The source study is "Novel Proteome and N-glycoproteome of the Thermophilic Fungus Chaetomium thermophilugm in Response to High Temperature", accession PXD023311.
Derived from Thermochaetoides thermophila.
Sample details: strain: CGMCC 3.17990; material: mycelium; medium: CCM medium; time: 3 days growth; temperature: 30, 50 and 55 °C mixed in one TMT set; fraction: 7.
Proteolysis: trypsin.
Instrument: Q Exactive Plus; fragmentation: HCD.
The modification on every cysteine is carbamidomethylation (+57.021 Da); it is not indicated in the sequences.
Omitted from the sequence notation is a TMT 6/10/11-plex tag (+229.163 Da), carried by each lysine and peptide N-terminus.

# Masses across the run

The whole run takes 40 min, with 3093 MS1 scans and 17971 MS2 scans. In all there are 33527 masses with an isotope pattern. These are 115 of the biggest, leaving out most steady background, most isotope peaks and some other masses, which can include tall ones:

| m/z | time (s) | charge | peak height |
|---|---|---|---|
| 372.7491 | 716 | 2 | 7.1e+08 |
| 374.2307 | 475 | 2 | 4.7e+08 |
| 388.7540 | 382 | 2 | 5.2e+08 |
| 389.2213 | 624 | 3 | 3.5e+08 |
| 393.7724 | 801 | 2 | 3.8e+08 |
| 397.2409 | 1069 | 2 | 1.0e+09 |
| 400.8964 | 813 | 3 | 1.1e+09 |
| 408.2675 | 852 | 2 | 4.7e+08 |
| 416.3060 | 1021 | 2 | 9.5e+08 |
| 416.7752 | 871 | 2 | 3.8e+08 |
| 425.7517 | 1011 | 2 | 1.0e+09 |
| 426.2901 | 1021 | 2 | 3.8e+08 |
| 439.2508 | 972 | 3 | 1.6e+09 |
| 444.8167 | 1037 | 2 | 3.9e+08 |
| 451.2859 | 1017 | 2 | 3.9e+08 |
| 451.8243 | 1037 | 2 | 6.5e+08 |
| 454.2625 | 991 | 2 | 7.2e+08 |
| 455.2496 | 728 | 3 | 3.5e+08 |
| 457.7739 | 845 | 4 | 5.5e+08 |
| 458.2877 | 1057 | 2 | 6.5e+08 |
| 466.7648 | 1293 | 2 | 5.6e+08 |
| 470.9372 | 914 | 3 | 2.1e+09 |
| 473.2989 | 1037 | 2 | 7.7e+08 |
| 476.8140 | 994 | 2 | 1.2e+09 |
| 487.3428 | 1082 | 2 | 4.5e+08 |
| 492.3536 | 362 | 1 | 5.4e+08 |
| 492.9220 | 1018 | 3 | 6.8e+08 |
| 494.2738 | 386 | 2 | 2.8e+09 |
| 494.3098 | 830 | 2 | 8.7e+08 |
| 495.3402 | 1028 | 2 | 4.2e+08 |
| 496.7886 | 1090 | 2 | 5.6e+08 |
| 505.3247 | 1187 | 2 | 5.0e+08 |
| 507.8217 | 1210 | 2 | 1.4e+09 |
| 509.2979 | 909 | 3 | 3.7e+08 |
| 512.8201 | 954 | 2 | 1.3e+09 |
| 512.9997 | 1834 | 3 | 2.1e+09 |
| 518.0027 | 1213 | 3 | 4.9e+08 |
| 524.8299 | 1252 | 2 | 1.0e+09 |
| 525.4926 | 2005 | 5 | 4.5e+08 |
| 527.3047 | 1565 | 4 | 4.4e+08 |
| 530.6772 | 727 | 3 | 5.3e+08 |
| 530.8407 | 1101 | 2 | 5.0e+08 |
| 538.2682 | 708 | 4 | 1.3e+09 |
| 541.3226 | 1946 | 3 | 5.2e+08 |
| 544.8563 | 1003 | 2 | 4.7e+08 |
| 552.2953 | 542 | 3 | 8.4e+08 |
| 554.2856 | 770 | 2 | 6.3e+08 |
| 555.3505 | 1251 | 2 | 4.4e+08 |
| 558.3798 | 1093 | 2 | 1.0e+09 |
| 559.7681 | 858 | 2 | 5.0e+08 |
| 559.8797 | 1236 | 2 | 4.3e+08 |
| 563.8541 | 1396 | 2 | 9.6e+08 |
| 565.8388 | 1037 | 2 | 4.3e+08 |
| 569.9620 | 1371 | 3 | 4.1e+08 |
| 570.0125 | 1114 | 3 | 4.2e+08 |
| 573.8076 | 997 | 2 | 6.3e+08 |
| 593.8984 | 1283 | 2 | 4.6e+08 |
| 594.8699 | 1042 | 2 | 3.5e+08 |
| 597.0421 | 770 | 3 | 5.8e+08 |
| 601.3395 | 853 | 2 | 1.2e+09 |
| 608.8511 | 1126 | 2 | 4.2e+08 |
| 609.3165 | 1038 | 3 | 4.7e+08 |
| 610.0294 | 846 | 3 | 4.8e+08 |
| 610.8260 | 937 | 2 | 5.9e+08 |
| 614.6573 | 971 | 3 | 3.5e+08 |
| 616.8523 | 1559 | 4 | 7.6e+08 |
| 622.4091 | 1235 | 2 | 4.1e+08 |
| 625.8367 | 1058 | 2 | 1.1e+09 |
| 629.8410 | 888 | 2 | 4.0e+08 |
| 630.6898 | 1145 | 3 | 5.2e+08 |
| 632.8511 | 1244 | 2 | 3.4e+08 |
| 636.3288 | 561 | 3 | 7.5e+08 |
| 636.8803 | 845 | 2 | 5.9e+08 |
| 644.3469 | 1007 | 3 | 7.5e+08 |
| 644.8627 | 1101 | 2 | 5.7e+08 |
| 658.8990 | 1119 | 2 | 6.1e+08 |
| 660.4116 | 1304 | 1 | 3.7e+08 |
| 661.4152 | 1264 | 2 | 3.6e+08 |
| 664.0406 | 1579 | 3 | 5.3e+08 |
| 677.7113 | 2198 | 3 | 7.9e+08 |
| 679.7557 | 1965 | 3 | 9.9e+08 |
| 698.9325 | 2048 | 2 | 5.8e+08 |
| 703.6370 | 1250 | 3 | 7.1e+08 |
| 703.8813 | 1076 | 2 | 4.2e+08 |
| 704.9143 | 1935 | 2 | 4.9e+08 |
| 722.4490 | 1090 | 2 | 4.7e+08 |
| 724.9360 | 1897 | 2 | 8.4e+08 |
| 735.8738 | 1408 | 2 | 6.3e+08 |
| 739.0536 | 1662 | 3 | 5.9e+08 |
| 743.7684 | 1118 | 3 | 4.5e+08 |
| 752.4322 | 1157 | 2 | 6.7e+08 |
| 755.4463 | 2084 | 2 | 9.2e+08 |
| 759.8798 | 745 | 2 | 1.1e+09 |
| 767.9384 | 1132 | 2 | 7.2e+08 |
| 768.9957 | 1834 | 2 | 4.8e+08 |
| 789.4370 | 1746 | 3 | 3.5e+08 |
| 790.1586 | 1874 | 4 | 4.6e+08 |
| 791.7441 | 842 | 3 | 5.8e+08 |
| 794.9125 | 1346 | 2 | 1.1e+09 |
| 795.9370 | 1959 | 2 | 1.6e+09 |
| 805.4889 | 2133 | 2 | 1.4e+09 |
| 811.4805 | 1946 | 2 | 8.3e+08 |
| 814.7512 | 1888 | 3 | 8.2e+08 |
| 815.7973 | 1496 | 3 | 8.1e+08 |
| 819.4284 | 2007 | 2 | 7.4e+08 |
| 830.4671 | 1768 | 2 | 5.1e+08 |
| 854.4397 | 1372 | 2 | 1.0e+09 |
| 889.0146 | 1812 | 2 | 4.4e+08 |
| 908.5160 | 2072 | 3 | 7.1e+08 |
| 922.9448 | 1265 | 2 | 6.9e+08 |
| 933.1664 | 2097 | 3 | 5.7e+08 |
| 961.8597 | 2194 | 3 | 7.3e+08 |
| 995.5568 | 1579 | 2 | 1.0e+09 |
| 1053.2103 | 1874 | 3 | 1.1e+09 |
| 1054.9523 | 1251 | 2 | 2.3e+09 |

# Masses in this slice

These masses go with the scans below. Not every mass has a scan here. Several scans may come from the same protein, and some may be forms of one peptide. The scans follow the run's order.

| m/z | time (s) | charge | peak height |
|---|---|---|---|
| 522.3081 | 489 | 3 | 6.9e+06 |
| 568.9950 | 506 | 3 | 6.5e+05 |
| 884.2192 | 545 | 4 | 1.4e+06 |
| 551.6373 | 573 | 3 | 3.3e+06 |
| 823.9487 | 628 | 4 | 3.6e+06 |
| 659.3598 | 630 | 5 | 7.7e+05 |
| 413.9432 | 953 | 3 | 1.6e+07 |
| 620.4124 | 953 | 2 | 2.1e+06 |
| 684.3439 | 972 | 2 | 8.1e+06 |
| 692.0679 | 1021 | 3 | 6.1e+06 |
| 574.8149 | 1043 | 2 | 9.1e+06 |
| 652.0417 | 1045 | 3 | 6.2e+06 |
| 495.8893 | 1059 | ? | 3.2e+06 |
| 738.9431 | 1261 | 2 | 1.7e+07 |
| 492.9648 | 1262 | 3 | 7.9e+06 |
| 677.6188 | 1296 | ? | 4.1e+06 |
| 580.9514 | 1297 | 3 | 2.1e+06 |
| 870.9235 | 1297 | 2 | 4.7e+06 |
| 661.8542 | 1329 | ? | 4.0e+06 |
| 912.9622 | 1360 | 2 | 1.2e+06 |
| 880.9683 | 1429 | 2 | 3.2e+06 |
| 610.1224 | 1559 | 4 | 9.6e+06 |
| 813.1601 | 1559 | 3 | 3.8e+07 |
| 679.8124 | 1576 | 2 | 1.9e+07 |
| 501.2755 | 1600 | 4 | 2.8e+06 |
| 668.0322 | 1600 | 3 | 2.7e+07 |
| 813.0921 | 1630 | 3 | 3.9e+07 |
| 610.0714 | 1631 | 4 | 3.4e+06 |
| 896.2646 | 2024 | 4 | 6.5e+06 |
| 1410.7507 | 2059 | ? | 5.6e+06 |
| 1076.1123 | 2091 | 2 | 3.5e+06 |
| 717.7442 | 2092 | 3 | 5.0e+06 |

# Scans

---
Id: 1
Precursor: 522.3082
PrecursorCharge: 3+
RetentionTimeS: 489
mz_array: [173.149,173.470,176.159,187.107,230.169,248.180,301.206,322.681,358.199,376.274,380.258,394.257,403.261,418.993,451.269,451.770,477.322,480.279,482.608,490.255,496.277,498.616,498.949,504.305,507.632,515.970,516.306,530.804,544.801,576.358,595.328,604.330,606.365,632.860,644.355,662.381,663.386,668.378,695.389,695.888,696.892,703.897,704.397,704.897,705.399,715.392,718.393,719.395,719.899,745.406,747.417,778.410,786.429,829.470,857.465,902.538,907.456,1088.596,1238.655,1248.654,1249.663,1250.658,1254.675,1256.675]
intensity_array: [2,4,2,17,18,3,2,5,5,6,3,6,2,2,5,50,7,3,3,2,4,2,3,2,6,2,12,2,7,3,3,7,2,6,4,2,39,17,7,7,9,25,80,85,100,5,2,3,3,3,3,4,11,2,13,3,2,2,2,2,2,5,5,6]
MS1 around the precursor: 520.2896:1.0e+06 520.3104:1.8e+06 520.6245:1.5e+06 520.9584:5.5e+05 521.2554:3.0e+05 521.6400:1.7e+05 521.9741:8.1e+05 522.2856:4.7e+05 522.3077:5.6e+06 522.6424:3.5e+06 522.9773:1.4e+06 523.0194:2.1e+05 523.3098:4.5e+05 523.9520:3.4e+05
Top hit: AKEDGETK (confident, 99%)
Protein: Putative heat shock protein (CTHT_0008010, G0RZX9, Chaetomium thermophilum)
Ions assigned: y(1) 376.274, y(2) 477.322, y(3) 606.365, y(4) 663.386, y(5) 778.410, y(6) 907.456, y(7)^2 632.860, b(1) 301.206, b(3)^2 394.257, b(4) 902.538, b(4)^2 451.770, b(5)^2 480.279, b(6) 1088.596, b(6)^2 544.801, b(7)^2 595.328, precursor-H2O^3 516.306, whole tag 230.169

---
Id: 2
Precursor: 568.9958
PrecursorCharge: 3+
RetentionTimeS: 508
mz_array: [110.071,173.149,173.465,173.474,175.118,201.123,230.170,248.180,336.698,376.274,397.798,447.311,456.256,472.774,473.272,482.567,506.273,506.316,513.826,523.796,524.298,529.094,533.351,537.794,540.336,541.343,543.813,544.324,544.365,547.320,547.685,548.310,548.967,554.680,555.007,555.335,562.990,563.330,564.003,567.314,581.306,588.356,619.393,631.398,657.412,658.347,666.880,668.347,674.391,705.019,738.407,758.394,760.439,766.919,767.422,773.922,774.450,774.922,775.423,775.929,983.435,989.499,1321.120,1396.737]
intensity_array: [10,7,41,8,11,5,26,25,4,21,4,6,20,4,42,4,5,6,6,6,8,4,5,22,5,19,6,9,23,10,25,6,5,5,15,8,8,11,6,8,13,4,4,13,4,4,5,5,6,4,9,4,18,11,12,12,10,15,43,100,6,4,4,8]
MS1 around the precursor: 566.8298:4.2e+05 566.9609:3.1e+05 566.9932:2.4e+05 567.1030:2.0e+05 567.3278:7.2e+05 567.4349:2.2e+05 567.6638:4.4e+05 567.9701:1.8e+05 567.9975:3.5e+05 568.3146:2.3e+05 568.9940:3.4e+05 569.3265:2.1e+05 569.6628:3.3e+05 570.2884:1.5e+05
Top hit: EKNDESPAK (confident, 99%)
Protein: Microbial-type PARG catalytic domain-containing protein (CTHT_0039700, G0S4C6, Chaetomium thermophilum)
Ions assigned: y(1) 376.274, y(2) 447.311, y(3) 544.365, y(4) 631.398, y(5) 760.439, y(7) 989.499, b(4)^2 473.272, b(5)^2 537.794, b(6)^2 581.306, precursor-H2O^3 562.990, whole tag 230.170

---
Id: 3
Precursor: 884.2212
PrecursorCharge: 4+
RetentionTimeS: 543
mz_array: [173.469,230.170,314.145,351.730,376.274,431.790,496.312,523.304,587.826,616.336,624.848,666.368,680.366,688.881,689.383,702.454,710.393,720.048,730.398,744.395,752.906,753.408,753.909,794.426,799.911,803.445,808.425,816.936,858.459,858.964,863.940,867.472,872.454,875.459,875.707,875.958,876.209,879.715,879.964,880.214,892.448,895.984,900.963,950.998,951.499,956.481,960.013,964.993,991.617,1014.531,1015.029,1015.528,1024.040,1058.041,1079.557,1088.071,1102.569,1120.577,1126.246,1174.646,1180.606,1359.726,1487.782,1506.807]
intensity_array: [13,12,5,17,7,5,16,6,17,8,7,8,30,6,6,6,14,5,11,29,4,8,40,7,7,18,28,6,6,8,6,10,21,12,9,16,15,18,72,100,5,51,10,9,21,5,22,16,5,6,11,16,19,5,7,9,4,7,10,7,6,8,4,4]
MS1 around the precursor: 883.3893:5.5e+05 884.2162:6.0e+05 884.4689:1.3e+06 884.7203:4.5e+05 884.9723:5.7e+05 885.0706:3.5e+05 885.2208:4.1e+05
Top hit: KDNAGTEGQQQQGQVSGQQDEKEK (confident, 99%)
Protein: mRNA 3'-end-processing protein (CTHT_0059230, G0SD77, Chaetomium thermophilum)
Ions assigned: y(1) 376.274, y(3)^2 431.790, y(4) 991.617, y(4)^2 496.312, y(8)^2 710.393, y(9) 1506.807, y(9)^2 753.909, y(10)^2 803.445, y(11)^2 867.472, y(12)^2 895.984, y(13)^2 960.013, y(14)^2 1024.040, y(15)^2 1088.071, y(17)^2 1180.606, b(2) 702.454, b(2)^2 351.730, b(6)^2 523.304, b(7) 1174.646, b(7)^2 587.826, b(8)^2 616.336, b(9) 1359.726, b(9)^2 680.366, b(10) 1487.782, b(10)^2 744.395, b(11)^2 808.425, b(12)^2 872.454, b(13)^2 900.963, b(14)^2 964.993, b(15)^2 1014.531, b(16)^2 1058.041, y(11)-NH3^2 858.964, y(13)-NH3^2 951.499, y(14)-H2O^2 1015.029, y(14)-NH3^2 1015.528, y(15)-NH3^2 1079.557, b(11)-NH3^2 799.911, b(12)-NH3^2 863.940, b(13)-NH3^2 892.448, b(14)-NH3^2 956.481, precursor-H2O^4 879.715, precursor-NH3^4 879.964, int(GQQ) 314.145, whole tag 230.170, precursor-NH3^4 13C 880.214

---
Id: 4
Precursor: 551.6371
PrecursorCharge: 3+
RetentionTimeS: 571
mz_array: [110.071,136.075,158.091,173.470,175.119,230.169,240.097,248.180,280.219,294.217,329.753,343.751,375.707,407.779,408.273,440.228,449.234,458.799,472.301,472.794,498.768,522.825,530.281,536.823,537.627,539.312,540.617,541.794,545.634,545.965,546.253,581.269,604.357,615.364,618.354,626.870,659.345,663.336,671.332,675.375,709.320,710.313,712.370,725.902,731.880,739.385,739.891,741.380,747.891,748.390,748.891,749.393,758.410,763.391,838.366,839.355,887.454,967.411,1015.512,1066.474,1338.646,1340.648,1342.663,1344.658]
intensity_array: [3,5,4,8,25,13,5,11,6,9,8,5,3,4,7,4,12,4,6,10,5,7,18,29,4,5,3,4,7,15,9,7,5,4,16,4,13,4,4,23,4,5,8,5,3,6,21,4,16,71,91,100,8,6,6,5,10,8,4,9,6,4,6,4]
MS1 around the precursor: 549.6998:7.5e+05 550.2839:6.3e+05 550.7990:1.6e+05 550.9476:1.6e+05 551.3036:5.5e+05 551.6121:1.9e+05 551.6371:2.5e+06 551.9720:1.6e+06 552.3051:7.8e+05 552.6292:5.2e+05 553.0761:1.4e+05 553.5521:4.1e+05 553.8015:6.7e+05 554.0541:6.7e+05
Top hit: KVQ(deam)EQYNER (tentative, 60%) / KVQEQ(deam)YNER (doubtful, 35%)
Protein: homogentisate 1,2-dioxygenase (CTHT_0044520, G0S946, Chaetomium thermophilum)
Ions assigned, assuming the first: y(1) 175.119, y(4) 581.269, y(5) 709.320, y(6) 838.366, y(7) 967.411, y(8) 1066.474, b(1)^2 294.217, b(2)^2 343.751, b(3)^2 408.273, b(4)^2 472.794, b(5)^2 536.823, b(6)^2 618.354, b(7)^2 675.375, b(8)^2 739.891, y(1)-NH3 158.091, precursor-H2O^3 545.634, precursor-NH3^3 545.965, Y immonium 136.075, whole tag 230.169

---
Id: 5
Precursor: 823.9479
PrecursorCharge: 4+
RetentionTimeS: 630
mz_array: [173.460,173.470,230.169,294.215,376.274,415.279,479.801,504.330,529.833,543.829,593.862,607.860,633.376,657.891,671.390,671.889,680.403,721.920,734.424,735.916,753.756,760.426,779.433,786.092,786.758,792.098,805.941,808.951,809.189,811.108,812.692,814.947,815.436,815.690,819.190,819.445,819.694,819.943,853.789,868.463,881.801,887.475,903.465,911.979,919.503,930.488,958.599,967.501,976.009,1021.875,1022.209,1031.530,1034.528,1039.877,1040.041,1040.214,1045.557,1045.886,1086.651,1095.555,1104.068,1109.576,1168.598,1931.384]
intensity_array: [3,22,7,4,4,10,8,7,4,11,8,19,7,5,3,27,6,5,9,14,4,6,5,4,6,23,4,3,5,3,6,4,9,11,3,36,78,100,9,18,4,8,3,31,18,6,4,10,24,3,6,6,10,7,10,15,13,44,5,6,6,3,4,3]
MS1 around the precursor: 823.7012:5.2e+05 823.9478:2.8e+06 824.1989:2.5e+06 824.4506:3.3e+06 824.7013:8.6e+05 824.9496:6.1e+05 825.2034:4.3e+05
Top hit: KLEEQQQQSSEQKDGQTEQK (confident, 99%)
Protein: Putative chromatin structure remodeling complex protein (CTHT_0037900, G0S882, Chaetomium thermophilum)
Ions assigned: y(1) 376.274, y(2) 504.330, y(3) 633.376, y(4) 734.424, y(6) 919.503, y(7) 1034.528, y(9)^2 760.426, y(11)^2 868.463, y(12)^2 911.979, y(13)^2 976.009, y(14)^2 1040.041, y(15)^2 1104.068, b(1)^2 294.215, b(3)^2 415.279, b(4) 958.599, b(4)^2 479.801, b(5) 1086.651, b(5)^2 543.829, b(6)^2 607.860, b(7)^2 671.889, b(8)^2 735.916, b(9)^2 779.433, b(11)^2 887.475, b(13)^3 753.756, b(14)^3 792.098, b(15)^3 811.108, b(16)^3 853.789, b(18)^3 930.488, y(12)-NH3^2 903.465, y(13)-NH3^2 967.501, y(14)-NH3^2 1031.530, y(15)-NH3^2 1095.555, precursor-H2O^4 819.445, precursor-NH3^4 819.694, whole tag 230.169, precursor-NH3^4 13C 819.943

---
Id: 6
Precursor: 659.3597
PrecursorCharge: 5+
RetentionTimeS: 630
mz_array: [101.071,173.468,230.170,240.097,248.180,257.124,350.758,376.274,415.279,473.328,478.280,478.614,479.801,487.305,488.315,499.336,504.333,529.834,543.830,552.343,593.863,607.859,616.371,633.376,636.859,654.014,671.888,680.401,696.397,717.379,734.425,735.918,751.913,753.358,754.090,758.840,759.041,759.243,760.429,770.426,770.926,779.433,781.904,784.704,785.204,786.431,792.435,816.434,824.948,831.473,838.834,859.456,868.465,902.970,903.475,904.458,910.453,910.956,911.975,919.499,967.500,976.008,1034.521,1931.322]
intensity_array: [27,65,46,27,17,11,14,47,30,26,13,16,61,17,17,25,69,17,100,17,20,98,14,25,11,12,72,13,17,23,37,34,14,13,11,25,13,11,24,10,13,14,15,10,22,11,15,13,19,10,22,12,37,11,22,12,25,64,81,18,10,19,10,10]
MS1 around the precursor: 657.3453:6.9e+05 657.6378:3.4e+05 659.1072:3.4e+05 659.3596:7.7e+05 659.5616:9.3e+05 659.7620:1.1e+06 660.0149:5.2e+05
The same neutral mass as scan 5, in a different charge state and at about the same time. Shared peaks include scan 5's y(3), y(4), y(6), y(7), y(9)^2, y(11)^2, y(12)^2 and y(13)^2.
Top hit: KLEEQQQQSSEQKDGQTEQK (confident, 99%)
Protein: Putative chromatin structure remodeling complex protein (CTHT_0037900, G0S882, Chaetomium thermophilum)
Ions assigned: y(1) 376.274, y(2) 504.333, y(3) 633.376, y(4) 734.425, y(6) 919.499, y(7) 1034.521, y(8)^2 696.397, y(9)^2 760.429, y(10)^2 824.948, y(11)^2 868.465, y(12)^2 911.975, y(13)^2 976.008, b(2)^2 350.758, b(3)^2 415.279, b(4)^2 479.801, b(5)^2 543.830, b(6)^2 607.859, b(7)^2 671.888, b(8)^2 735.918, b(9)^2 779.433, y(2)-NH3 487.305, y(9)-NH3^2 751.913, y(10)-NH3^2 816.434, y(11)-H2O^2 859.456, y(12)-H2O^2 902.970, y(13)-NH3^2 967.500, b(9)-H2O^2 770.426, b(9)-NH3^2 770.926, int(QQ) 257.124, Q immonium 101.071, whole tag 230.170, y(12)-H2O^2 13C 903.475

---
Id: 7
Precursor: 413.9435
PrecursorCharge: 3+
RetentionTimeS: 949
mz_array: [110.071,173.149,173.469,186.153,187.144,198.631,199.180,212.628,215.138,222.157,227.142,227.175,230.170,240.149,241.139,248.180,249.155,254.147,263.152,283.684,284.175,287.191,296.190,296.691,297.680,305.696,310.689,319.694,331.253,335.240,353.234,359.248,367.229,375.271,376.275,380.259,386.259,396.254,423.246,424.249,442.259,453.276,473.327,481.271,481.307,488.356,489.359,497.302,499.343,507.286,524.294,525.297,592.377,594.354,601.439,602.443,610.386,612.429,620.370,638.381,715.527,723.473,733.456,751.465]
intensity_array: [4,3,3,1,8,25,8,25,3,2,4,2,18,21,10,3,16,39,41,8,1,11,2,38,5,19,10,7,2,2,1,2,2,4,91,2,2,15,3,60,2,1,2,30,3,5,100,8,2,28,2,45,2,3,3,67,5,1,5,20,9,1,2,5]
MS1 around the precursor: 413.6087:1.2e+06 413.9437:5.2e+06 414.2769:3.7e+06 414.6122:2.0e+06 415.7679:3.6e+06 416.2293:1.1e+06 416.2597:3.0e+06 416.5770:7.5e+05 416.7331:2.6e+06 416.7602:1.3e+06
Top hit: GHTLLIK (confident, 99%)
Protein: Microbial-type PARG catalytic domain-containing protein (CTHT_0039700, G0S4C6, Chaetomium thermophilum)
Ions assigned: y(1) 376.275, y(2) 489.359, y(3) 602.443, y(4) 715.527, b(1) 287.191, b(2) 424.249, b(2)^2 212.628, b(3) 525.297, b(3)^2 263.152, b(4) 638.381, b(4)^2 319.694, b(5) 751.465, y(1)-NH3 359.248, b(3)-H2O 507.286, b(3)-H2O^2 254.147, b(4)-H2O 620.370, b(4)-H2O^2 310.689, b(5)-H2O 733.456, b(5)-H2O^2 367.229, a(2) 396.254, a(3) 497.302, a(4) 610.386, a(5) 723.473, int(TL-CO) 187.144, int(LL-CO) 199.180, int(TL) 215.138, int(LL) 227.175, H immonium 110.071, whole tag 230.170

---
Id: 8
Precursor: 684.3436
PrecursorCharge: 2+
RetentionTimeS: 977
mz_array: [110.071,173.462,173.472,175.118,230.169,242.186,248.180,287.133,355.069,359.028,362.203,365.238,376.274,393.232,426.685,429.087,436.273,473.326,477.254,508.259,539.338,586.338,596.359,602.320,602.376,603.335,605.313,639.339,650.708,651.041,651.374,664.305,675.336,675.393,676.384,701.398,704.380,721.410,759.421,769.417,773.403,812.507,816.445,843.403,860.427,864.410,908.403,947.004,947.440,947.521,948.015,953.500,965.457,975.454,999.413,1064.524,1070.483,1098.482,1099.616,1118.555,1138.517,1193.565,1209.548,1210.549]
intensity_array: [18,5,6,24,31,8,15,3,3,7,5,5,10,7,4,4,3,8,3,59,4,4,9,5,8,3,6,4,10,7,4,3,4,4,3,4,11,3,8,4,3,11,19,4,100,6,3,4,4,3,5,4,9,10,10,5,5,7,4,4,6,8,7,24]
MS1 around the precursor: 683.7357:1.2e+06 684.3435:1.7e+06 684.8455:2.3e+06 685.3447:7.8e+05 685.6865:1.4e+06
Top hit: YDPVCTVER (confident, 99%)
Protein: Uncharacterized protein (CTHT_0045800, G0S9G5, Chaetomium thermophilum)
Ions assigned: y(1) 175.118, y(5) 664.305, y(7) 860.427, y(8) 975.454, b(1) 393.232, b(2) 508.259, b(3) 605.313, b(4) 704.380, b(5) 864.410, b(6) 965.457, b(7) 1064.524, b(8) 1193.565, y(2)-NH3 287.133, y(7)-NH3 843.403, b(6)-H2O 947.440, a(1) 365.238, a(4) 676.384, precursor-H2O^2 675.336, whole tag 230.169

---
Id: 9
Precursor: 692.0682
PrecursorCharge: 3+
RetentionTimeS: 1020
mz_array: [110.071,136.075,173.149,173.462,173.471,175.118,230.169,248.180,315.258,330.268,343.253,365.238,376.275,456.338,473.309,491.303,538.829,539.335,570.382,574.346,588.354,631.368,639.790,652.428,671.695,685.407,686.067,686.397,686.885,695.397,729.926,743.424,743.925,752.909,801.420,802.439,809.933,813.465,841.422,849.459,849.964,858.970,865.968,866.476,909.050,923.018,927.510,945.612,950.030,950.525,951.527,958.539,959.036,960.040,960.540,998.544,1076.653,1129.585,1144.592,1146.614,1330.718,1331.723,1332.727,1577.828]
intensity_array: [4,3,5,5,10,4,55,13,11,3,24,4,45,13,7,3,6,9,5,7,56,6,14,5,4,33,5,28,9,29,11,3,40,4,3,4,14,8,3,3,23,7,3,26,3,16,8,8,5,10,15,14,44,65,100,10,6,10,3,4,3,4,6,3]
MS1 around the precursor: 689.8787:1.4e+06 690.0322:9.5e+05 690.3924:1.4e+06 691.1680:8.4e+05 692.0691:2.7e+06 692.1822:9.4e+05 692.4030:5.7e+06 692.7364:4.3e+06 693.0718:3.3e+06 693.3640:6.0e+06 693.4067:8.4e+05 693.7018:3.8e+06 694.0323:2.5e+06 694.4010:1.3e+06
Top hit: IINDQNAMKPDK (confident, 99%)
Protein: Calcium-transporting ATPase (CTHT_0042900, G0SAN4, Chaetomium thermophilum)
Ions assigned: y(1) 376.275, y(2) 491.303, y(3) 588.354, y(4) 945.612, y(4)^2 473.309, y(5) 1076.653, y(5)^2 538.829, y(6)^2 574.346, y(7)^2 631.368, y(8)^2 695.397, y(9)^2 752.909, y(10)^2 809.933, y(11)^2 866.476, b(1) 343.253, b(2) 456.338, b(3) 570.382, b(4) 685.407, b(5) 813.465, b(6) 927.510, b(7) 998.544, b(8) 1129.585, b(9)^2 743.925, b(11)^2 849.964, y(8)-NH3^2 686.885, y(10)-NH3^2 801.420, a(1) 315.258, precursor-H2O^3 686.067, precursor-NH3^3 686.397, whole tag 230.169

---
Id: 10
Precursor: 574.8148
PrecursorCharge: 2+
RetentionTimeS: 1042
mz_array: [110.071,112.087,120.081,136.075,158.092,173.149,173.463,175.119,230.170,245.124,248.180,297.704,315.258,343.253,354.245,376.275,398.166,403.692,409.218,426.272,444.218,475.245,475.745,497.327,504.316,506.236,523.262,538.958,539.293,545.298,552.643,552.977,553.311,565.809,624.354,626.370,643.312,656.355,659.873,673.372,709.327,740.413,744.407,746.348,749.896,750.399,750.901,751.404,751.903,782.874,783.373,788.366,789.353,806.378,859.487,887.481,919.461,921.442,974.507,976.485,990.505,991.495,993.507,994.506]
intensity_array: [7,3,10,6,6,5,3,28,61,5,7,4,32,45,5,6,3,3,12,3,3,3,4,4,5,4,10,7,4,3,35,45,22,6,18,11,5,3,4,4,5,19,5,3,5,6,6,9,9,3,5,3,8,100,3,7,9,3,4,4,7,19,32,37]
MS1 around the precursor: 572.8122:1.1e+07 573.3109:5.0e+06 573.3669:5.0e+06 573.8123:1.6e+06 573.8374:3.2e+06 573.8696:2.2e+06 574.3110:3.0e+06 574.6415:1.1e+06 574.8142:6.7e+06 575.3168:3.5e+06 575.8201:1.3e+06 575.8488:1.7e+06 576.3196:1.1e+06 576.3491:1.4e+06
Top hit: LPGENFSR (confident, 99%)
Protein: tRNA (adenine(58)-N(1))-methyltransferase non-catalytic subunit TRM6 (CTHT_0020790, G0S3F1, Chaetomium thermophilum)
Ions assigned: y(1) 175.119, y(3) 409.218, y(4) 523.262, y(6) 709.327, y(7) 806.378, y(7)^2 403.692, b(1) 343.253, b(3) 497.327, b(4) 626.370, b(5) 740.413, b(6) 887.481, b(7) 974.507, y(1)-NH3 158.092, y(2)-NH3 245.124, y(4)-NH3 506.236, y(7)-H2O 788.366, y(7)-NH3 789.353, a(1) 315.258, a(6) 859.487, precursor-H2O^2 565.809, int(PGEN) 398.166, R-NH3 immonium 112.087, F immonium 120.081, whole tag 230.170

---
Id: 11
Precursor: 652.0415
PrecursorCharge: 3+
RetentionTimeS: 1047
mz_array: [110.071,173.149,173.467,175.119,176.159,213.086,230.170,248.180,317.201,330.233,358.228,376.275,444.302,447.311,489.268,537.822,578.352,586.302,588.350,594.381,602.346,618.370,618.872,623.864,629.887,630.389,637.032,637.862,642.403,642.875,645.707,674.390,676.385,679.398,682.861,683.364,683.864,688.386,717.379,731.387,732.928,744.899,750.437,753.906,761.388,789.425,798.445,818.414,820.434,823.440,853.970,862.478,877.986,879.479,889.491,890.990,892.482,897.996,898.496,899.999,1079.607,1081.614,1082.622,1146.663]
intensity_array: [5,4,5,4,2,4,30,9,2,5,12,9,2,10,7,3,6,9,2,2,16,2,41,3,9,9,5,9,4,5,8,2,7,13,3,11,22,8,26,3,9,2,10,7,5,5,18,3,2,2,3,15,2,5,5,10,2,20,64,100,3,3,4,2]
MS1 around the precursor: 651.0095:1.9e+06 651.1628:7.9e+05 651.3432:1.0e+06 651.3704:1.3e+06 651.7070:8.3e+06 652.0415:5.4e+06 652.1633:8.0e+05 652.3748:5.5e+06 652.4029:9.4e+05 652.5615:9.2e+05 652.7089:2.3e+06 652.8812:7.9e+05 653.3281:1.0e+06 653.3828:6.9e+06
Top hit: QMIDKEATMAK isolated at M+1 (confident, 99%)
Protein: 26S proteasome regulatory subunit rpn11-like protein (CTHT_0055580, G0SC18, Chaetomium thermophilum)
Ions assigned: y(1) 376.275, y(2) 447.311, y(3) 578.352, y(4) 679.398, y(5) 750.437, y(6) 879.479, y(7)^2 618.872, y(8)^2 676.385, y(9)^2 732.928, y(10)^2 798.445, b(1) 358.228, b(2) 489.268, b(4) 717.379, b(5)^2 537.822, b(7)^2 637.862, b(8)^2 688.386, b(9)^2 753.906, b(10)^2 789.425, b(9)-H2O^2 744.899, a(1) 330.233, precursor-H2O^3 645.707, whole tag 230.170

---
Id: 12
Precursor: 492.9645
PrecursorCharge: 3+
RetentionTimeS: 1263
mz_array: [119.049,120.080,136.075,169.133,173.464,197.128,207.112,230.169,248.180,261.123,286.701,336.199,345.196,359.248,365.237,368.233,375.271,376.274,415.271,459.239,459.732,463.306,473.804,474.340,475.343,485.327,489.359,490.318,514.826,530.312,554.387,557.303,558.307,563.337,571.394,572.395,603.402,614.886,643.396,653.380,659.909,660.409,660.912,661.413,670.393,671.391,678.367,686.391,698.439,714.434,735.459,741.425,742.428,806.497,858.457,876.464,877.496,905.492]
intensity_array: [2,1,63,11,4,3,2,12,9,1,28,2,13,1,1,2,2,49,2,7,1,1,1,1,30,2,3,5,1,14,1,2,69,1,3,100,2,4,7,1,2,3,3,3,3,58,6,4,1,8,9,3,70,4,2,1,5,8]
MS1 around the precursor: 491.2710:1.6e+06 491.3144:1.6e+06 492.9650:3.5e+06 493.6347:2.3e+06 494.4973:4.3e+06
Top hit: N(deam)GGVIAYPVK (confident, 99%)
Protein: Uncharacterized protein (CTHT_0045800, G0S9G5, Chaetomium thermophilum)
Ions assigned: y(1) 376.274, y(2) 475.343, y(3) 572.395, y(3)^2 286.701, y(4) 735.459, y(4)^2 368.233, y(5) 806.497, b(1) 345.196, b(3) 459.239, b(4) 558.307, b(5) 671.391, b(6) 742.428, b(7) 905.492, y(1)-NH3 359.248, y(3)-H2O 554.387, b(5)-H2O 653.380, a(4) 530.312, a(5) 643.396, a(6) 714.434, a(7) 877.496, int(PV-CO) 169.133, int(PV) 197.128, int(YP) 261.123, Y immonium 136.075, whole tag 230.169

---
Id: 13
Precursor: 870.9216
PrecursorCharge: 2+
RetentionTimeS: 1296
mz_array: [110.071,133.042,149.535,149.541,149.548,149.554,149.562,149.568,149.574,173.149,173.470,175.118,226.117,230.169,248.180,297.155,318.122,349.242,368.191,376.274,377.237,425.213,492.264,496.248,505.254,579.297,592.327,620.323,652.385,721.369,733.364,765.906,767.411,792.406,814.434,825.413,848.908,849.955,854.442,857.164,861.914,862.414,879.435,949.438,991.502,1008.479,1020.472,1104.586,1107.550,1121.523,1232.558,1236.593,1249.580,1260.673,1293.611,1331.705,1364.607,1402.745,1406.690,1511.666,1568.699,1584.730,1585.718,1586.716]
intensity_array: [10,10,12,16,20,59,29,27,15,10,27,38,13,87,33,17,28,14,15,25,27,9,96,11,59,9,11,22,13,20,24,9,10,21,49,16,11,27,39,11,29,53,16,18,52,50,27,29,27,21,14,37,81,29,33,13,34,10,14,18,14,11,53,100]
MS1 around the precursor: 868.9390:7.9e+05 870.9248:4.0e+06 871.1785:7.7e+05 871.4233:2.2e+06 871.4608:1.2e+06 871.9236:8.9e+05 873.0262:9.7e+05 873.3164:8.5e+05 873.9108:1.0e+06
Top hit: FDQTASEVEGICR (confident, 99%)
Protein: DUF2264 domain-containing protein (CTHT_0028140, G0S7H3, Chaetomium thermophilum)
Ions assigned: y(1) 175.118, y(4) 505.254, y(6) 733.364, y(7) 862.414, y(8) 949.438, y(9) 1020.472, y(10) 1121.523, y(11) 1249.580, y(12) 1364.607, b(1) 377.237, b(2) 492.264, b(3) 620.323, b(4) 721.369, b(5) 792.406, b(6) 879.435, b(7) 1008.479, b(8) 1107.550, b(9) 1236.593, b(10) 1293.611, b(11) 1406.690, y(2)-NH3 318.122, y(11)-NH3 1232.558, a(1) 349.242, a(3) 592.327, precursor-H2O^2 861.914, C(cam) immonium 133.042, whole tag 230.169

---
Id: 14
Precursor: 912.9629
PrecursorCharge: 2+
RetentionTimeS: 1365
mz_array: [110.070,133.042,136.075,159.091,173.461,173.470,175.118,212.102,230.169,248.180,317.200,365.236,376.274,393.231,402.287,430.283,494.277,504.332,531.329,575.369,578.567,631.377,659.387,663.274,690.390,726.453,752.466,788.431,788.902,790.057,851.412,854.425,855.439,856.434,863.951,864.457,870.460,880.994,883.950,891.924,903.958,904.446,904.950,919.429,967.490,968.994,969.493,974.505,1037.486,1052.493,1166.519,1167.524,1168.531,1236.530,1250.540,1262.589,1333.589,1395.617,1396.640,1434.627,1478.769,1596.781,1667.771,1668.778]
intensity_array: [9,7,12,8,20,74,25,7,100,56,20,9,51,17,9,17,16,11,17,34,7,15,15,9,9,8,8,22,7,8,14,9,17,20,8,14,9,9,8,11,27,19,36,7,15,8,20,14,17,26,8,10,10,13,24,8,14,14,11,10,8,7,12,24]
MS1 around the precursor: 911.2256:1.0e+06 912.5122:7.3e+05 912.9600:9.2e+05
Top hit: no reliable match

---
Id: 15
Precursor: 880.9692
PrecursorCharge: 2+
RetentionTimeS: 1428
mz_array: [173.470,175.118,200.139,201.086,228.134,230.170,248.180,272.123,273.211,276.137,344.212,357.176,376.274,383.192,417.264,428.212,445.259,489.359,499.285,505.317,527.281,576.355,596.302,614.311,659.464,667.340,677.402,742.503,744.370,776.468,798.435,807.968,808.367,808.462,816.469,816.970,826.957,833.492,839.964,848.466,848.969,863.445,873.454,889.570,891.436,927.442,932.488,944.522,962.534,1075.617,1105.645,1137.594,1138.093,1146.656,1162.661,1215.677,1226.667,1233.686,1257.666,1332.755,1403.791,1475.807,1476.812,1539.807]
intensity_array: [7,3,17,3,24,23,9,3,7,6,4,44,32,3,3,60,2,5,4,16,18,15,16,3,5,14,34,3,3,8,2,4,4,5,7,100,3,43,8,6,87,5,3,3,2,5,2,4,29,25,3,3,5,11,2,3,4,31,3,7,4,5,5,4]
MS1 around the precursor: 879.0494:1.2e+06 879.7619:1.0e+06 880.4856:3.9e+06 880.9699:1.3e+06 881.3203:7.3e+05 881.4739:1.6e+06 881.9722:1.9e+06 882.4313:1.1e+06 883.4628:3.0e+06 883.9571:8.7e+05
Top hit: NTM(ox)SEFM(ox)GLIK (fairly confident, 90%)
Protein: homogentisate 1,2-dioxygenase (CTHT_0044520, G0S946, Chaetomium thermophilum)
Ions assigned: y(1) 376.274, y(2) 489.359, y(4) 659.464, b(1) 344.212, b(2) 445.259, b(5) 808.367, y(5)-CH4SO 742.503, y(6)-CH4SO 889.570, y(8)-CH4SO 1105.645, b(5)-CH4SO 744.370, b(6)-CH4SO 891.436, a(2) 417.264, precursor-CH4SO^2 848.969, whole tag 230.170

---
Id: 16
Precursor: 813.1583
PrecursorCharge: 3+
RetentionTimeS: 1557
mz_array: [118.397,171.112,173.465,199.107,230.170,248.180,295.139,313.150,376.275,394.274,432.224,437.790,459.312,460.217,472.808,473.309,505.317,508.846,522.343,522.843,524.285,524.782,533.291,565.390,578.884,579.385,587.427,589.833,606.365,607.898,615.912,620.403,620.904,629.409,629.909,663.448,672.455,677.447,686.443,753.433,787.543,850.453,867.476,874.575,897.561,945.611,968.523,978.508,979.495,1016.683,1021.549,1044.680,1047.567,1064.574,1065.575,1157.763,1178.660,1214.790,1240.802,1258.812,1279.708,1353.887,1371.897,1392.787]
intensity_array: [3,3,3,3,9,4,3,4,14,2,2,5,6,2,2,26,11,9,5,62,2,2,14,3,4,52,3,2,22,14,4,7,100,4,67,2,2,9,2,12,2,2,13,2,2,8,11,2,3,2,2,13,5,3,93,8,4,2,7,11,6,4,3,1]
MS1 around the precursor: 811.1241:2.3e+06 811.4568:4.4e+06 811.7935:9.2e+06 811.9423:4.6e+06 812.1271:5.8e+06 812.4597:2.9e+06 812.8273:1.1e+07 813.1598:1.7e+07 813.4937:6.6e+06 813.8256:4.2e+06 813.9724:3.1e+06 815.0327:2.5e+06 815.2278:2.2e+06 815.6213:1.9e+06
Top hit: KVTSAVITIPTNFTEK isolated at M+1 (confident, 99%)
Protein: Putative heat shock protein (CTHT_0008010, G0RZX9, Chaetomium thermophilum)
Ions assigned: y(1) 376.275, y(2) 505.317, y(3) 606.365, y(4) 753.433, y(5) 867.476, y(6) 968.523, y(7) 1065.575, y(7)^2 533.291, y(8) 1178.660, y(8)^2 589.833, y(9) 1279.708, y(10) 1392.787, b(1) 587.427, b(3) 787.543, b(3)^2 394.274, b(4) 874.575, b(4)^2 437.790, b(5) 945.611, b(5)^2 473.309, b(6) 1044.680, b(6)^2 522.843, b(7) 1157.763, b(7)^2 579.385, b(8) 1258.812, b(8)^2 629.909, b(9) 1371.897, y(5)-NH3 850.453, y(7)-H2O 1047.567, y(7)-H2O^2 524.285, y(7)-NH3^2 524.782, b(8)-H2O 1240.802, b(8)-H2O^2 620.904, b(9)-H2O 1353.887, b(9)-H2O^2 677.447, a(6) 1016.683, int(AV) 171.112, int(PT) 199.107, int(PTN-H2O) 295.139, int(PTN) 313.150, int(PTNF) 460.217, whole tag 230.170

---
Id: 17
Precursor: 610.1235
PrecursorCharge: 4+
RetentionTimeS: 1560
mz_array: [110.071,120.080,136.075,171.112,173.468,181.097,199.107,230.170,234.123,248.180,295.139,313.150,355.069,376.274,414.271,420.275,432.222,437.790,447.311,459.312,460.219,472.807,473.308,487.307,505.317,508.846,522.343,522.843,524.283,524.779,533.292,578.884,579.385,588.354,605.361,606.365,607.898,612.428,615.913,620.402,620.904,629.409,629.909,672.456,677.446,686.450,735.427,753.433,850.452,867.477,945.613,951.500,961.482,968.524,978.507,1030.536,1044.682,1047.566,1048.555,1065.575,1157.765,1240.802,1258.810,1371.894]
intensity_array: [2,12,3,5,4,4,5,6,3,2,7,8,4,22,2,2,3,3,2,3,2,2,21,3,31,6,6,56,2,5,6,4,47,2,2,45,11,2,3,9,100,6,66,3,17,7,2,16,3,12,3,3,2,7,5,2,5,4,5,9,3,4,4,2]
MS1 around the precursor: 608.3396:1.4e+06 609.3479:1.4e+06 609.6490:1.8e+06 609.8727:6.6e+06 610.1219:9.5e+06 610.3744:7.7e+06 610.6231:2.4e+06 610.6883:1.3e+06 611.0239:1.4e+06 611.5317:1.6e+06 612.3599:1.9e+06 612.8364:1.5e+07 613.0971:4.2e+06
Top hit: KVTSAVITIPTNFTEK isolated at M+1 (confident, 99%)
Protein: Putative heat shock protein (CTHT_0008010, G0RZX9, Chaetomium thermophilum)
Ions assigned: y(1) 376.274, y(2) 505.317, y(3) 606.365, y(4) 753.433, y(5) 867.477, y(6) 968.524, y(7) 1065.575, y(7)^2 533.292, b(4)^2 437.790, b(5) 945.613, b(5)^2 473.308, b(6) 1044.682, b(6)^2 522.843, b(7) 1157.765, b(7)^2 579.385, b(8) 1258.810, b(8)^2 629.909, b(9) 1371.894, b(9)^2 686.450, y(2)-H2O 487.307, y(3)-H2O 588.354, y(4)-H2O 735.427, y(5)-NH3 850.452, y(6)-NH3 951.500, y(7)-H2O 1047.566, y(7)-NH3 1048.555, y(7)-H2O^2 524.283, y(7)-NH3^2 524.779, b(8)-H2O 1240.802, b(8)-H2O^2 620.904, b(9)-H2O^2 677.446, int(AV) 171.112, int(PT-H2O) 181.097, int(PT) 199.107, int(PTN-H2O) 295.139, int(PTN) 313.150, int(PTNF) 460.219, F immonium 120.080, whole tag 230.170

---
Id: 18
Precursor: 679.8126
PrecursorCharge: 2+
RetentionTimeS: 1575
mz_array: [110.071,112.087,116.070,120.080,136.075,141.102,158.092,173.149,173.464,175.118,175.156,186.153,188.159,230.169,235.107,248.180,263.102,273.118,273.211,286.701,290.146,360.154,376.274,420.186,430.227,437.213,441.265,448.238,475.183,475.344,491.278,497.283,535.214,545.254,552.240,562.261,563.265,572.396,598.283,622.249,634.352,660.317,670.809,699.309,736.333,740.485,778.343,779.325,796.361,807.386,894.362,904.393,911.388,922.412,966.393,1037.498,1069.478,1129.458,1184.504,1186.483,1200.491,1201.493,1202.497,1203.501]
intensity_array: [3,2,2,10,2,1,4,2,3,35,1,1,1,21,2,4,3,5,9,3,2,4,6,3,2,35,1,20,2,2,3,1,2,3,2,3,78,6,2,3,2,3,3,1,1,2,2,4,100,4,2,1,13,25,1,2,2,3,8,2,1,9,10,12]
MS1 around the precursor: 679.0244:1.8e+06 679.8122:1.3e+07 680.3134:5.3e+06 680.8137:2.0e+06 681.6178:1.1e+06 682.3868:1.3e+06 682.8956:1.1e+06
Top hit: W(diox)DPFDFDR (fairly confident, 90%)
Protein: homogentisate 1,2-dioxygenase (CTHT_0044520, G0S946, Chaetomium thermophilum)
Ions assigned: y(1) 175.118, y(2) 290.146, y(3) 437.213, y(4) 552.240, y(5) 699.309, y(6) 796.361, y(7) 911.388, b(1) 448.238, b(2) 563.265, b(3) 660.317, b(4) 807.386, b(5) 922.412, b(6) 1069.478, b(7) 1184.504, y(1)-NH3 158.092, y(2)-NH3 273.118, y(3)-NH3 420.186, y(4)-NH3 535.214, y(6)-H2O 778.343, y(7)-NH3 894.362, b(2)-H2O 545.254, b(5)-H2O 904.393, precursor-H2O^2 670.809, int(FD-CO) 235.107, int(FD) 263.102, int(DPF) 360.154, int(DPFD) 475.183, int(PFDFD) 622.249, R-NH3 immonium 112.087, F immonium 120.080, whole tag 230.169

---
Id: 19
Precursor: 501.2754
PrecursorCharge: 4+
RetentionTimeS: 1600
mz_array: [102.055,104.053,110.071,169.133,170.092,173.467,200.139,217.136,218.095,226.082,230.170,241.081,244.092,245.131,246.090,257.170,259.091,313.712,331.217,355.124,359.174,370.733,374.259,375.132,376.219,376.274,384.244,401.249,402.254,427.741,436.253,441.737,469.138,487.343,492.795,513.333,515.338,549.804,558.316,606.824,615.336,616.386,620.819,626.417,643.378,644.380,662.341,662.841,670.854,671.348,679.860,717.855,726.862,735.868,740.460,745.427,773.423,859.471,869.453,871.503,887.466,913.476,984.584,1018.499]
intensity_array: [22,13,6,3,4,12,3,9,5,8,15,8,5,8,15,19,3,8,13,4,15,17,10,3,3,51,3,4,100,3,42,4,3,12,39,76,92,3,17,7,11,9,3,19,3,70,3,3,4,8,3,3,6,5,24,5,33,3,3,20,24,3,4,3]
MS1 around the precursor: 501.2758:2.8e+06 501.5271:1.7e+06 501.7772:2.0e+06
Top hit: TALEENMLMNLHK (confident, 99%)
Protein: 26S proteasome regulatory subunit rpn11-like protein (CTHT_0055580, G0SC18, Chaetomium thermophilum)
Ions assigned: y(1) 376.274, y(2) 513.333, y(2)^2 257.170, y(3) 626.417, y(3)^2 313.712, y(4) 740.460, y(4)^2 370.733, y(5) 871.503, y(5)^2 436.253, y(6) 984.584, y(6)^2 492.795, y(7)^2 558.316, y(8)^2 615.336, y(9)^2 679.860, b(1) 331.217, b(2) 402.254, b(3) 515.338, b(4) 644.380, b(5) 773.423, b(6) 887.466, b(7) 1018.499, y(5)-NH3^2 427.741, y(7)-NH3^2 549.804, y(8)-NH3^2 606.824, y(9)-H2O^2 670.854, y(9)-NH3^2 671.348, y(10)-NH3^2 735.868, b(2)-H2O 384.244, b(6)-H2O 869.453, a(2) 374.259, a(3) 487.343, a(4) 616.386, a(5) 745.427, a(6) 859.471, int(ML-CO) 217.136, int(NM-CO) 218.095, int(EN-H2O) 226.082, int(EE-H2O) 241.081, int(EN) 244.092, int(ML) 245.131, int(NM) 246.090, int(EE) 259.091, int(NML) 359.174, int(ENM) 375.132, E immonium 102.055, M immonium 104.053, H immonium 110.071, whole tag 230.170

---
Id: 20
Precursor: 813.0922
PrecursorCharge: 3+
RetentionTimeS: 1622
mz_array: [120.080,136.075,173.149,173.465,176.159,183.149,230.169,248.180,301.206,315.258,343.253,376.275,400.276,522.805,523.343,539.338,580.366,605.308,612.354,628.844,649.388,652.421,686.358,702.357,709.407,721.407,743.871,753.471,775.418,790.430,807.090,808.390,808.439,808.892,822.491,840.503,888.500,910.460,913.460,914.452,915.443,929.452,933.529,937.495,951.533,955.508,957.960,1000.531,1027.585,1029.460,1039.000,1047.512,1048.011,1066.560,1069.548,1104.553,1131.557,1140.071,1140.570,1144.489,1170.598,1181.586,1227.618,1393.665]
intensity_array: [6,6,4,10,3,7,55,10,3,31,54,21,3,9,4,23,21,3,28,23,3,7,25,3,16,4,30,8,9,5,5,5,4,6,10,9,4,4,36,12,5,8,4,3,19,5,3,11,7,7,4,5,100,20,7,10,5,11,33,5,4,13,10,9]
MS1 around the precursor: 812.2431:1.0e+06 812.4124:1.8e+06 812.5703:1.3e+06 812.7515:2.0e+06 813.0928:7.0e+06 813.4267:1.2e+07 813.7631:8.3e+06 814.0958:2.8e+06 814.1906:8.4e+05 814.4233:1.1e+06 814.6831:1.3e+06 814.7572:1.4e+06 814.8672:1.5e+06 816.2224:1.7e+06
Top hit: LPGDYLRPDDDEIEGFK (confident, 99%)
Protein: Cleavage and polyadenylation specificity factor subunit 5 (CTHT_0025930, G0S693, Chaetomium thermophilum)
Ions assigned: y(1) 376.275, y(2) 523.343, y(3) 580.366, y(4) 709.407, y(5) 822.491, y(6) 951.533, y(7) 1066.560, y(8) 1181.586, y(10) 1393.665, y(13)^2 913.460, y(16)^2 1048.011, b(1) 343.253, b(4) 612.354, b(5) 775.418, b(6) 888.500, b(7)^2 522.805, b(9)^2 628.844, b(10)^2 686.358, b(11)^2 743.871, b(12)^2 808.390, b(14)^2 929.452, b(15)^2 957.960, y(6)-H2O 933.529, y(16)-H2O^2 1039.000, a(1) 315.258, precursor-H2O^3 807.090, int(PGDYLR) 702.357, F immonium 120.080, Y immonium 136.075, whole tag 230.169, b(12)^2 13C 808.892

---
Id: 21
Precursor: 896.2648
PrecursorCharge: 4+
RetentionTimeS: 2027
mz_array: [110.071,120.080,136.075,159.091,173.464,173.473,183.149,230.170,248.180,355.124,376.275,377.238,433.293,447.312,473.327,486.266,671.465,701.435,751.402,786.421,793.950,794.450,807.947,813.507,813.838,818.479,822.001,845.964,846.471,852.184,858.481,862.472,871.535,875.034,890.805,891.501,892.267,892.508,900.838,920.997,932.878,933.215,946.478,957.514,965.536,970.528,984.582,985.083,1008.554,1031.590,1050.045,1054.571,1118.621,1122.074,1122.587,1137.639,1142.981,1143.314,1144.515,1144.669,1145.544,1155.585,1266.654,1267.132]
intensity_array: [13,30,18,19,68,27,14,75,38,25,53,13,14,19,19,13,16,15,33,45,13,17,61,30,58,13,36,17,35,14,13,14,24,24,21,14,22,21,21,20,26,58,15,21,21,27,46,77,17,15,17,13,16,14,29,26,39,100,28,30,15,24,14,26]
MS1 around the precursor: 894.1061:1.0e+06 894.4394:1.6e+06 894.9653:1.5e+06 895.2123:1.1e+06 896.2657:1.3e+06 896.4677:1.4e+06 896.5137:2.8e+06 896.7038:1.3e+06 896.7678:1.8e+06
Top hit: EQALDGWDKLPEVPAWLKEEIAK (fairly confident, 90%)
Protein: DUF2264 domain-containing protein (CTHT_0028140, G0S7H3, Chaetomium thermophilum)
Ions assigned: y(1) 376.275, y(2) 447.312, y(5) 818.479, y(10)^2 822.001, y(11)^2 871.535, y(13)^2 984.582, y(15)^3 813.507, y(18)^3 932.878, b(5) 786.421, b(9)^2 751.402, b(10)^2 807.947, b(12)^2 920.997, b(13)^2 970.528, b(15)^2 1054.571, W immonium 159.091, whole tag 230.170, y(15)^3 13C 813.838, y(18)^3 13C 933.215, y(13)^2 13C 985.083

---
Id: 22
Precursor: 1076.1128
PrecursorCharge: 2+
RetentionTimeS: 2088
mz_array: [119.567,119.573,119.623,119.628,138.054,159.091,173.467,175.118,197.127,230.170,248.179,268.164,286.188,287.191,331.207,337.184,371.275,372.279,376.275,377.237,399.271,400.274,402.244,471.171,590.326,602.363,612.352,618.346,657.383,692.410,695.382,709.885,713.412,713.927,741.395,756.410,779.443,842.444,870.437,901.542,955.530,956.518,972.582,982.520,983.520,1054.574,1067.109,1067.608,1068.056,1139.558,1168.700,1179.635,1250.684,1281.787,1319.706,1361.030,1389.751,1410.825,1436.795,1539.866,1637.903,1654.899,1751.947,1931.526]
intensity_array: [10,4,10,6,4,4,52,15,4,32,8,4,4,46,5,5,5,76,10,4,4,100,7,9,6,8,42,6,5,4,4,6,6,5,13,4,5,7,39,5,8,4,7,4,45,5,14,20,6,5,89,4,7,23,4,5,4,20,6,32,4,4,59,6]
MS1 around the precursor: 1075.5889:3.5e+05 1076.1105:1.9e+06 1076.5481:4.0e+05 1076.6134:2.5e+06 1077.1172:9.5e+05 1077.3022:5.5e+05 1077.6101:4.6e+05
Top hit: GIPDEELPVASVLSIAGVR (confident, 99%)
Protein: Microbial-type PARG catalytic domain-containing protein (CTHT_0039700, G0S4C6, Chaetomium thermophilum)
Ions assigned: y(1) 175.118, y(3) 331.207, y(4) 402.244, y(6) 602.363, y(9) 901.542, y(10) 972.582, y(12) 1168.700, y(13) 1281.787, y(14) 1410.825, y(15) 1539.866, y(16) 1654.899, y(17) 1751.947, b(1) 287.191, b(2) 400.274, b(4) 612.352, b(5) 741.395, b(6) 870.437, b(7) 983.520, b(9) 1179.635, b(10) 1250.684, b(11)-H2O 1319.706, a(2) 372.279, a(6) 842.444, a(7) 955.530, precursor-H2O^2 1067.109, int(PV) 197.127, int(PVA) 268.164, int(PDEE) 471.171, whole tag 230.170, precursor-H2O^2 13C 1067.608

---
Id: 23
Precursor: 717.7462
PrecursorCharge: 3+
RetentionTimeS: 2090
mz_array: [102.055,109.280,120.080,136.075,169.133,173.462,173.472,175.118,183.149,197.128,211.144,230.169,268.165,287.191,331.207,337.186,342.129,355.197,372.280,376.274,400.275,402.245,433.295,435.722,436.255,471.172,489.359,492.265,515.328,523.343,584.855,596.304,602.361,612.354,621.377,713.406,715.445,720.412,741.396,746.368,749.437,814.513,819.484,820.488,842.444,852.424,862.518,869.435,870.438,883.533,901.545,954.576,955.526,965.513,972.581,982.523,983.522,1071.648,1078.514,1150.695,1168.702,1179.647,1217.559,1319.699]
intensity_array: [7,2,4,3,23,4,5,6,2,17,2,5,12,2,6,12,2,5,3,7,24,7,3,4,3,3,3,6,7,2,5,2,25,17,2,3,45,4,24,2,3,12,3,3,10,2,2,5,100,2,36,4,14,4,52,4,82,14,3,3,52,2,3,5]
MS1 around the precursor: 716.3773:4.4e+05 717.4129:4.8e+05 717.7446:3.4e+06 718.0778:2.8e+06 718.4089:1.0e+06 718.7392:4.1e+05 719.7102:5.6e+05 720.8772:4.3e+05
Same neutral mass as scan 22, at another charge and at about the same time. The peaks in common include scan 22's b(9), y(1), y(3), y(4), y(6), y(9), y(10) and y(12).
Top hit: GIPDEELPVASVLSIAGVR (confident, 99%)
Protein: Microbial-type PARG catalytic domain-containing protein (CTHT_0039700, G0S4C6, Chaetomium thermophilum)
Ions assigned: y(1) 175.118, y(3) 331.207, y(4) 402.245, y(5) 515.328, y(6) 602.361, y(7) 715.445, y(8) 814.513, y(9) 901.545, y(10) 972.581, y(11) 1071.648, y(12) 1168.702, y(12)^2 584.855, b(1) 287.191, b(2) 400.275, b(4) 612.354, b(5) 741.396, b(6) 870.438, b(7) 983.522, b(9) 1179.647, y(9)-H2O 883.533, y(10)-H2O 954.576, y(12)-H2O 1150.695, b(6)-H2O 852.424, b(7)-H2O 965.513, b(11)-H2O 1319.699, a(2) 372.280, a(5) 713.406, a(6) 842.444, a(7) 955.526, int(PV-CO) 169.133, int(IP-CO) 183.149, int(PV) 197.128, int(IP) 211.144, int(PVA) 268.165, int(PDE) 342.129, int(PVAS) 355.197, int(PDEE) 471.172, E immonium 102.055, whole tag 230.169

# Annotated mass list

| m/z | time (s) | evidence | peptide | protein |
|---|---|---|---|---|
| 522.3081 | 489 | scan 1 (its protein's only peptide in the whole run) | AKEDGETK | Putative heat shock protein (G0RZX9) (rests on one peptide) |
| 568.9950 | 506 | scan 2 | EKNDESPAK | Microbial-type PARG catalytic domain-containing protein (G0S4C6) |
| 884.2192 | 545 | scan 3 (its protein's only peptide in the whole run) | KDNAGTEGQQQQGQVSGQQDEKEK | mRNA 3'-end-processing protein (G0SD77) (rests on one peptide) |
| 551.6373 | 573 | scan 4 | KVQ(deam)EQYNER (site uncertain) | homogentisate 1,2-dioxygenase (G0S946) |
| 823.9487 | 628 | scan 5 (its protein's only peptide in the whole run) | KLEEQQQQSSEQKDGQTEQK | Putative chromatin structure remodeling complex protein (G0S882) (rests on one peptide) |
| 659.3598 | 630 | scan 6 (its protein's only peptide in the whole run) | KLEEQQQQSSEQKDGQTEQK | Putative chromatin structure remodeling complex protein (G0S882) (rests on one peptide) |
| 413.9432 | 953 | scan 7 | GHTLLIK | Microbial-type PARG catalytic domain-containing protein (G0S4C6) |
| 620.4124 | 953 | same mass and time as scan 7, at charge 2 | GHTLLIK | Microbial-type PARG catalytic domain-containing protein (G0S4C6) |
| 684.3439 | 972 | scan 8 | YDPVCTVER | Uncharacterized protein (G0S9G5) |
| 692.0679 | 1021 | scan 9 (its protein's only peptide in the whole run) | IINDQNAMKPDK | Calcium-transporting ATPase (G0SAN4) (rests on one peptide) |
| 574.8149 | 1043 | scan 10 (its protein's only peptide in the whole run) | LPGENFSR | tRNA (adenine(58)-N(1))-methyltransferase non-catalytic subunit TRM6 (G0S3F1) (rests on one peptide) |
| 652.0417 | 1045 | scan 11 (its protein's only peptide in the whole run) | QMIDKEATMAK isolated at M+1 | 26S proteasome regulatory subunit rpn11-like protein (G0SC18) (rests on one peptide) |
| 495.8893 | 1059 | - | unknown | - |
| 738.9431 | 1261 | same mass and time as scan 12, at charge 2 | N(deam)GGVIAYPVK | Uncharacterized protein (G0S9G5) |
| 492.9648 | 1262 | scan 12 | N(deam)GGVIAYPVK | Uncharacterized protein (G0S9G5) |
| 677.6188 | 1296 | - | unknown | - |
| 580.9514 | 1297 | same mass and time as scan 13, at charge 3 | FDQTASEVEGICR | DUF2264 domain-containing protein (G0S7H3) |
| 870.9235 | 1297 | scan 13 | FDQTASEVEGICR | DUF2264 domain-containing protein (G0S7H3) |
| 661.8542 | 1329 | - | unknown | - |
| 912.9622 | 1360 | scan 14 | unknown | - |
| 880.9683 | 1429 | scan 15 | NTM(ox)SEFM(ox)GLIK | homogentisate 1,2-dioxygenase (G0S946) |
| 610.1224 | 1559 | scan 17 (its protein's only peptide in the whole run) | KVTSAVITIPTNFTEK isolated at M+1 | Putative heat shock protein (G0RZX9) (rests on one peptide) |
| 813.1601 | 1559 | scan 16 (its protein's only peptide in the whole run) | KVTSAVITIPTNFTEK isolated at M+1 | Putative heat shock protein (G0RZX9) (rests on one peptide) |
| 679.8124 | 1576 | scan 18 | W(diox)DPFDFDR | homogentisate 1,2-dioxygenase (G0S946) |
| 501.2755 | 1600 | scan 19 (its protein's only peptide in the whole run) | TALEENMLMNLHK | 26S proteasome regulatory subunit rpn11-like protein (G0SC18) (rests on one peptide) |
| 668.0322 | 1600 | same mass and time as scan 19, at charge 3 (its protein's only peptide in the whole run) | TALEENMLMNLHK | 26S proteasome regulatory subunit rpn11-like protein (G0SC18) (rests on one peptide) |
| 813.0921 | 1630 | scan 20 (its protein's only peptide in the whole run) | LPGDYLRPDDDEIEGFK | Cleavage and polyadenylation specificity factor subunit 5 (G0S693) (rests on one peptide) |
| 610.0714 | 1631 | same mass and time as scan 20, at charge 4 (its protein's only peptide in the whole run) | LPGDYLRPDDDEIEGFK | Cleavage and polyadenylation specificity factor subunit 5 (G0S693) (rests on one peptide) |
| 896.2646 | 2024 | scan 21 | EQALDGWDKLPEVPAWLKEEIAK | DUF2264 domain-containing protein (G0S7H3) |
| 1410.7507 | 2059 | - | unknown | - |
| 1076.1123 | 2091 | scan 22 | GIPDEELPVASVLSIAGVR | Microbial-type PARG catalytic domain-containing protein (G0S4C6) |
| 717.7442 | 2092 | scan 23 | GIPDEELPVASVLSIAGVR | Microbial-type PARG catalytic domain-containing protein (G0S4C6) |

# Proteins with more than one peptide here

- Scans 1, 16 and 17: 2 peptides of Putative heat shock protein (CTHT_0008010, G0RZX9, Chaetomium thermophilum). These scans cover residues 149-164 and 487-494 of its 578 residues.
- Scans 2, 7, 22 and 23: 3 peptides of Microbial-type PARG catalytic domain-containing protein (CTHT_0039700, G0S4C6, Chaetomium thermophilum). These scans cover residues 193-199, 207-225 and 250-258 of its 390 residues.
- Scans 4, 15 and 18: 3 peptides of homogentisate 1,2-dioxygenase (CTHT_0044520, G0S946, Chaetomium thermophilum). These scans cover residues 111-118, 357-367 and 441-449 of its 471 residues.
- Scans 8 and 12: 2 peptides of Uncharacterized protein (CTHT_0045800, G0S9G5, Chaetomium thermophilum). These scans cover residues 55-63 and 219-228 of its 321 residues.
- Scans 11 and 19: 2 peptides of 26S proteasome regulatory subunit rpn11-like protein (CTHT_0055580, G0SC18, Chaetomium thermophilum). These scans cover residues 213-225 and 305-315 of its 337 residues.
- Scans 13 and 21: 2 peptides of DUF2264 domain-containing protein (CTHT_0028140, G0S7H3, Chaetomium thermophilum). These scans cover residues 69-81 and 652-674 of its 677 residues.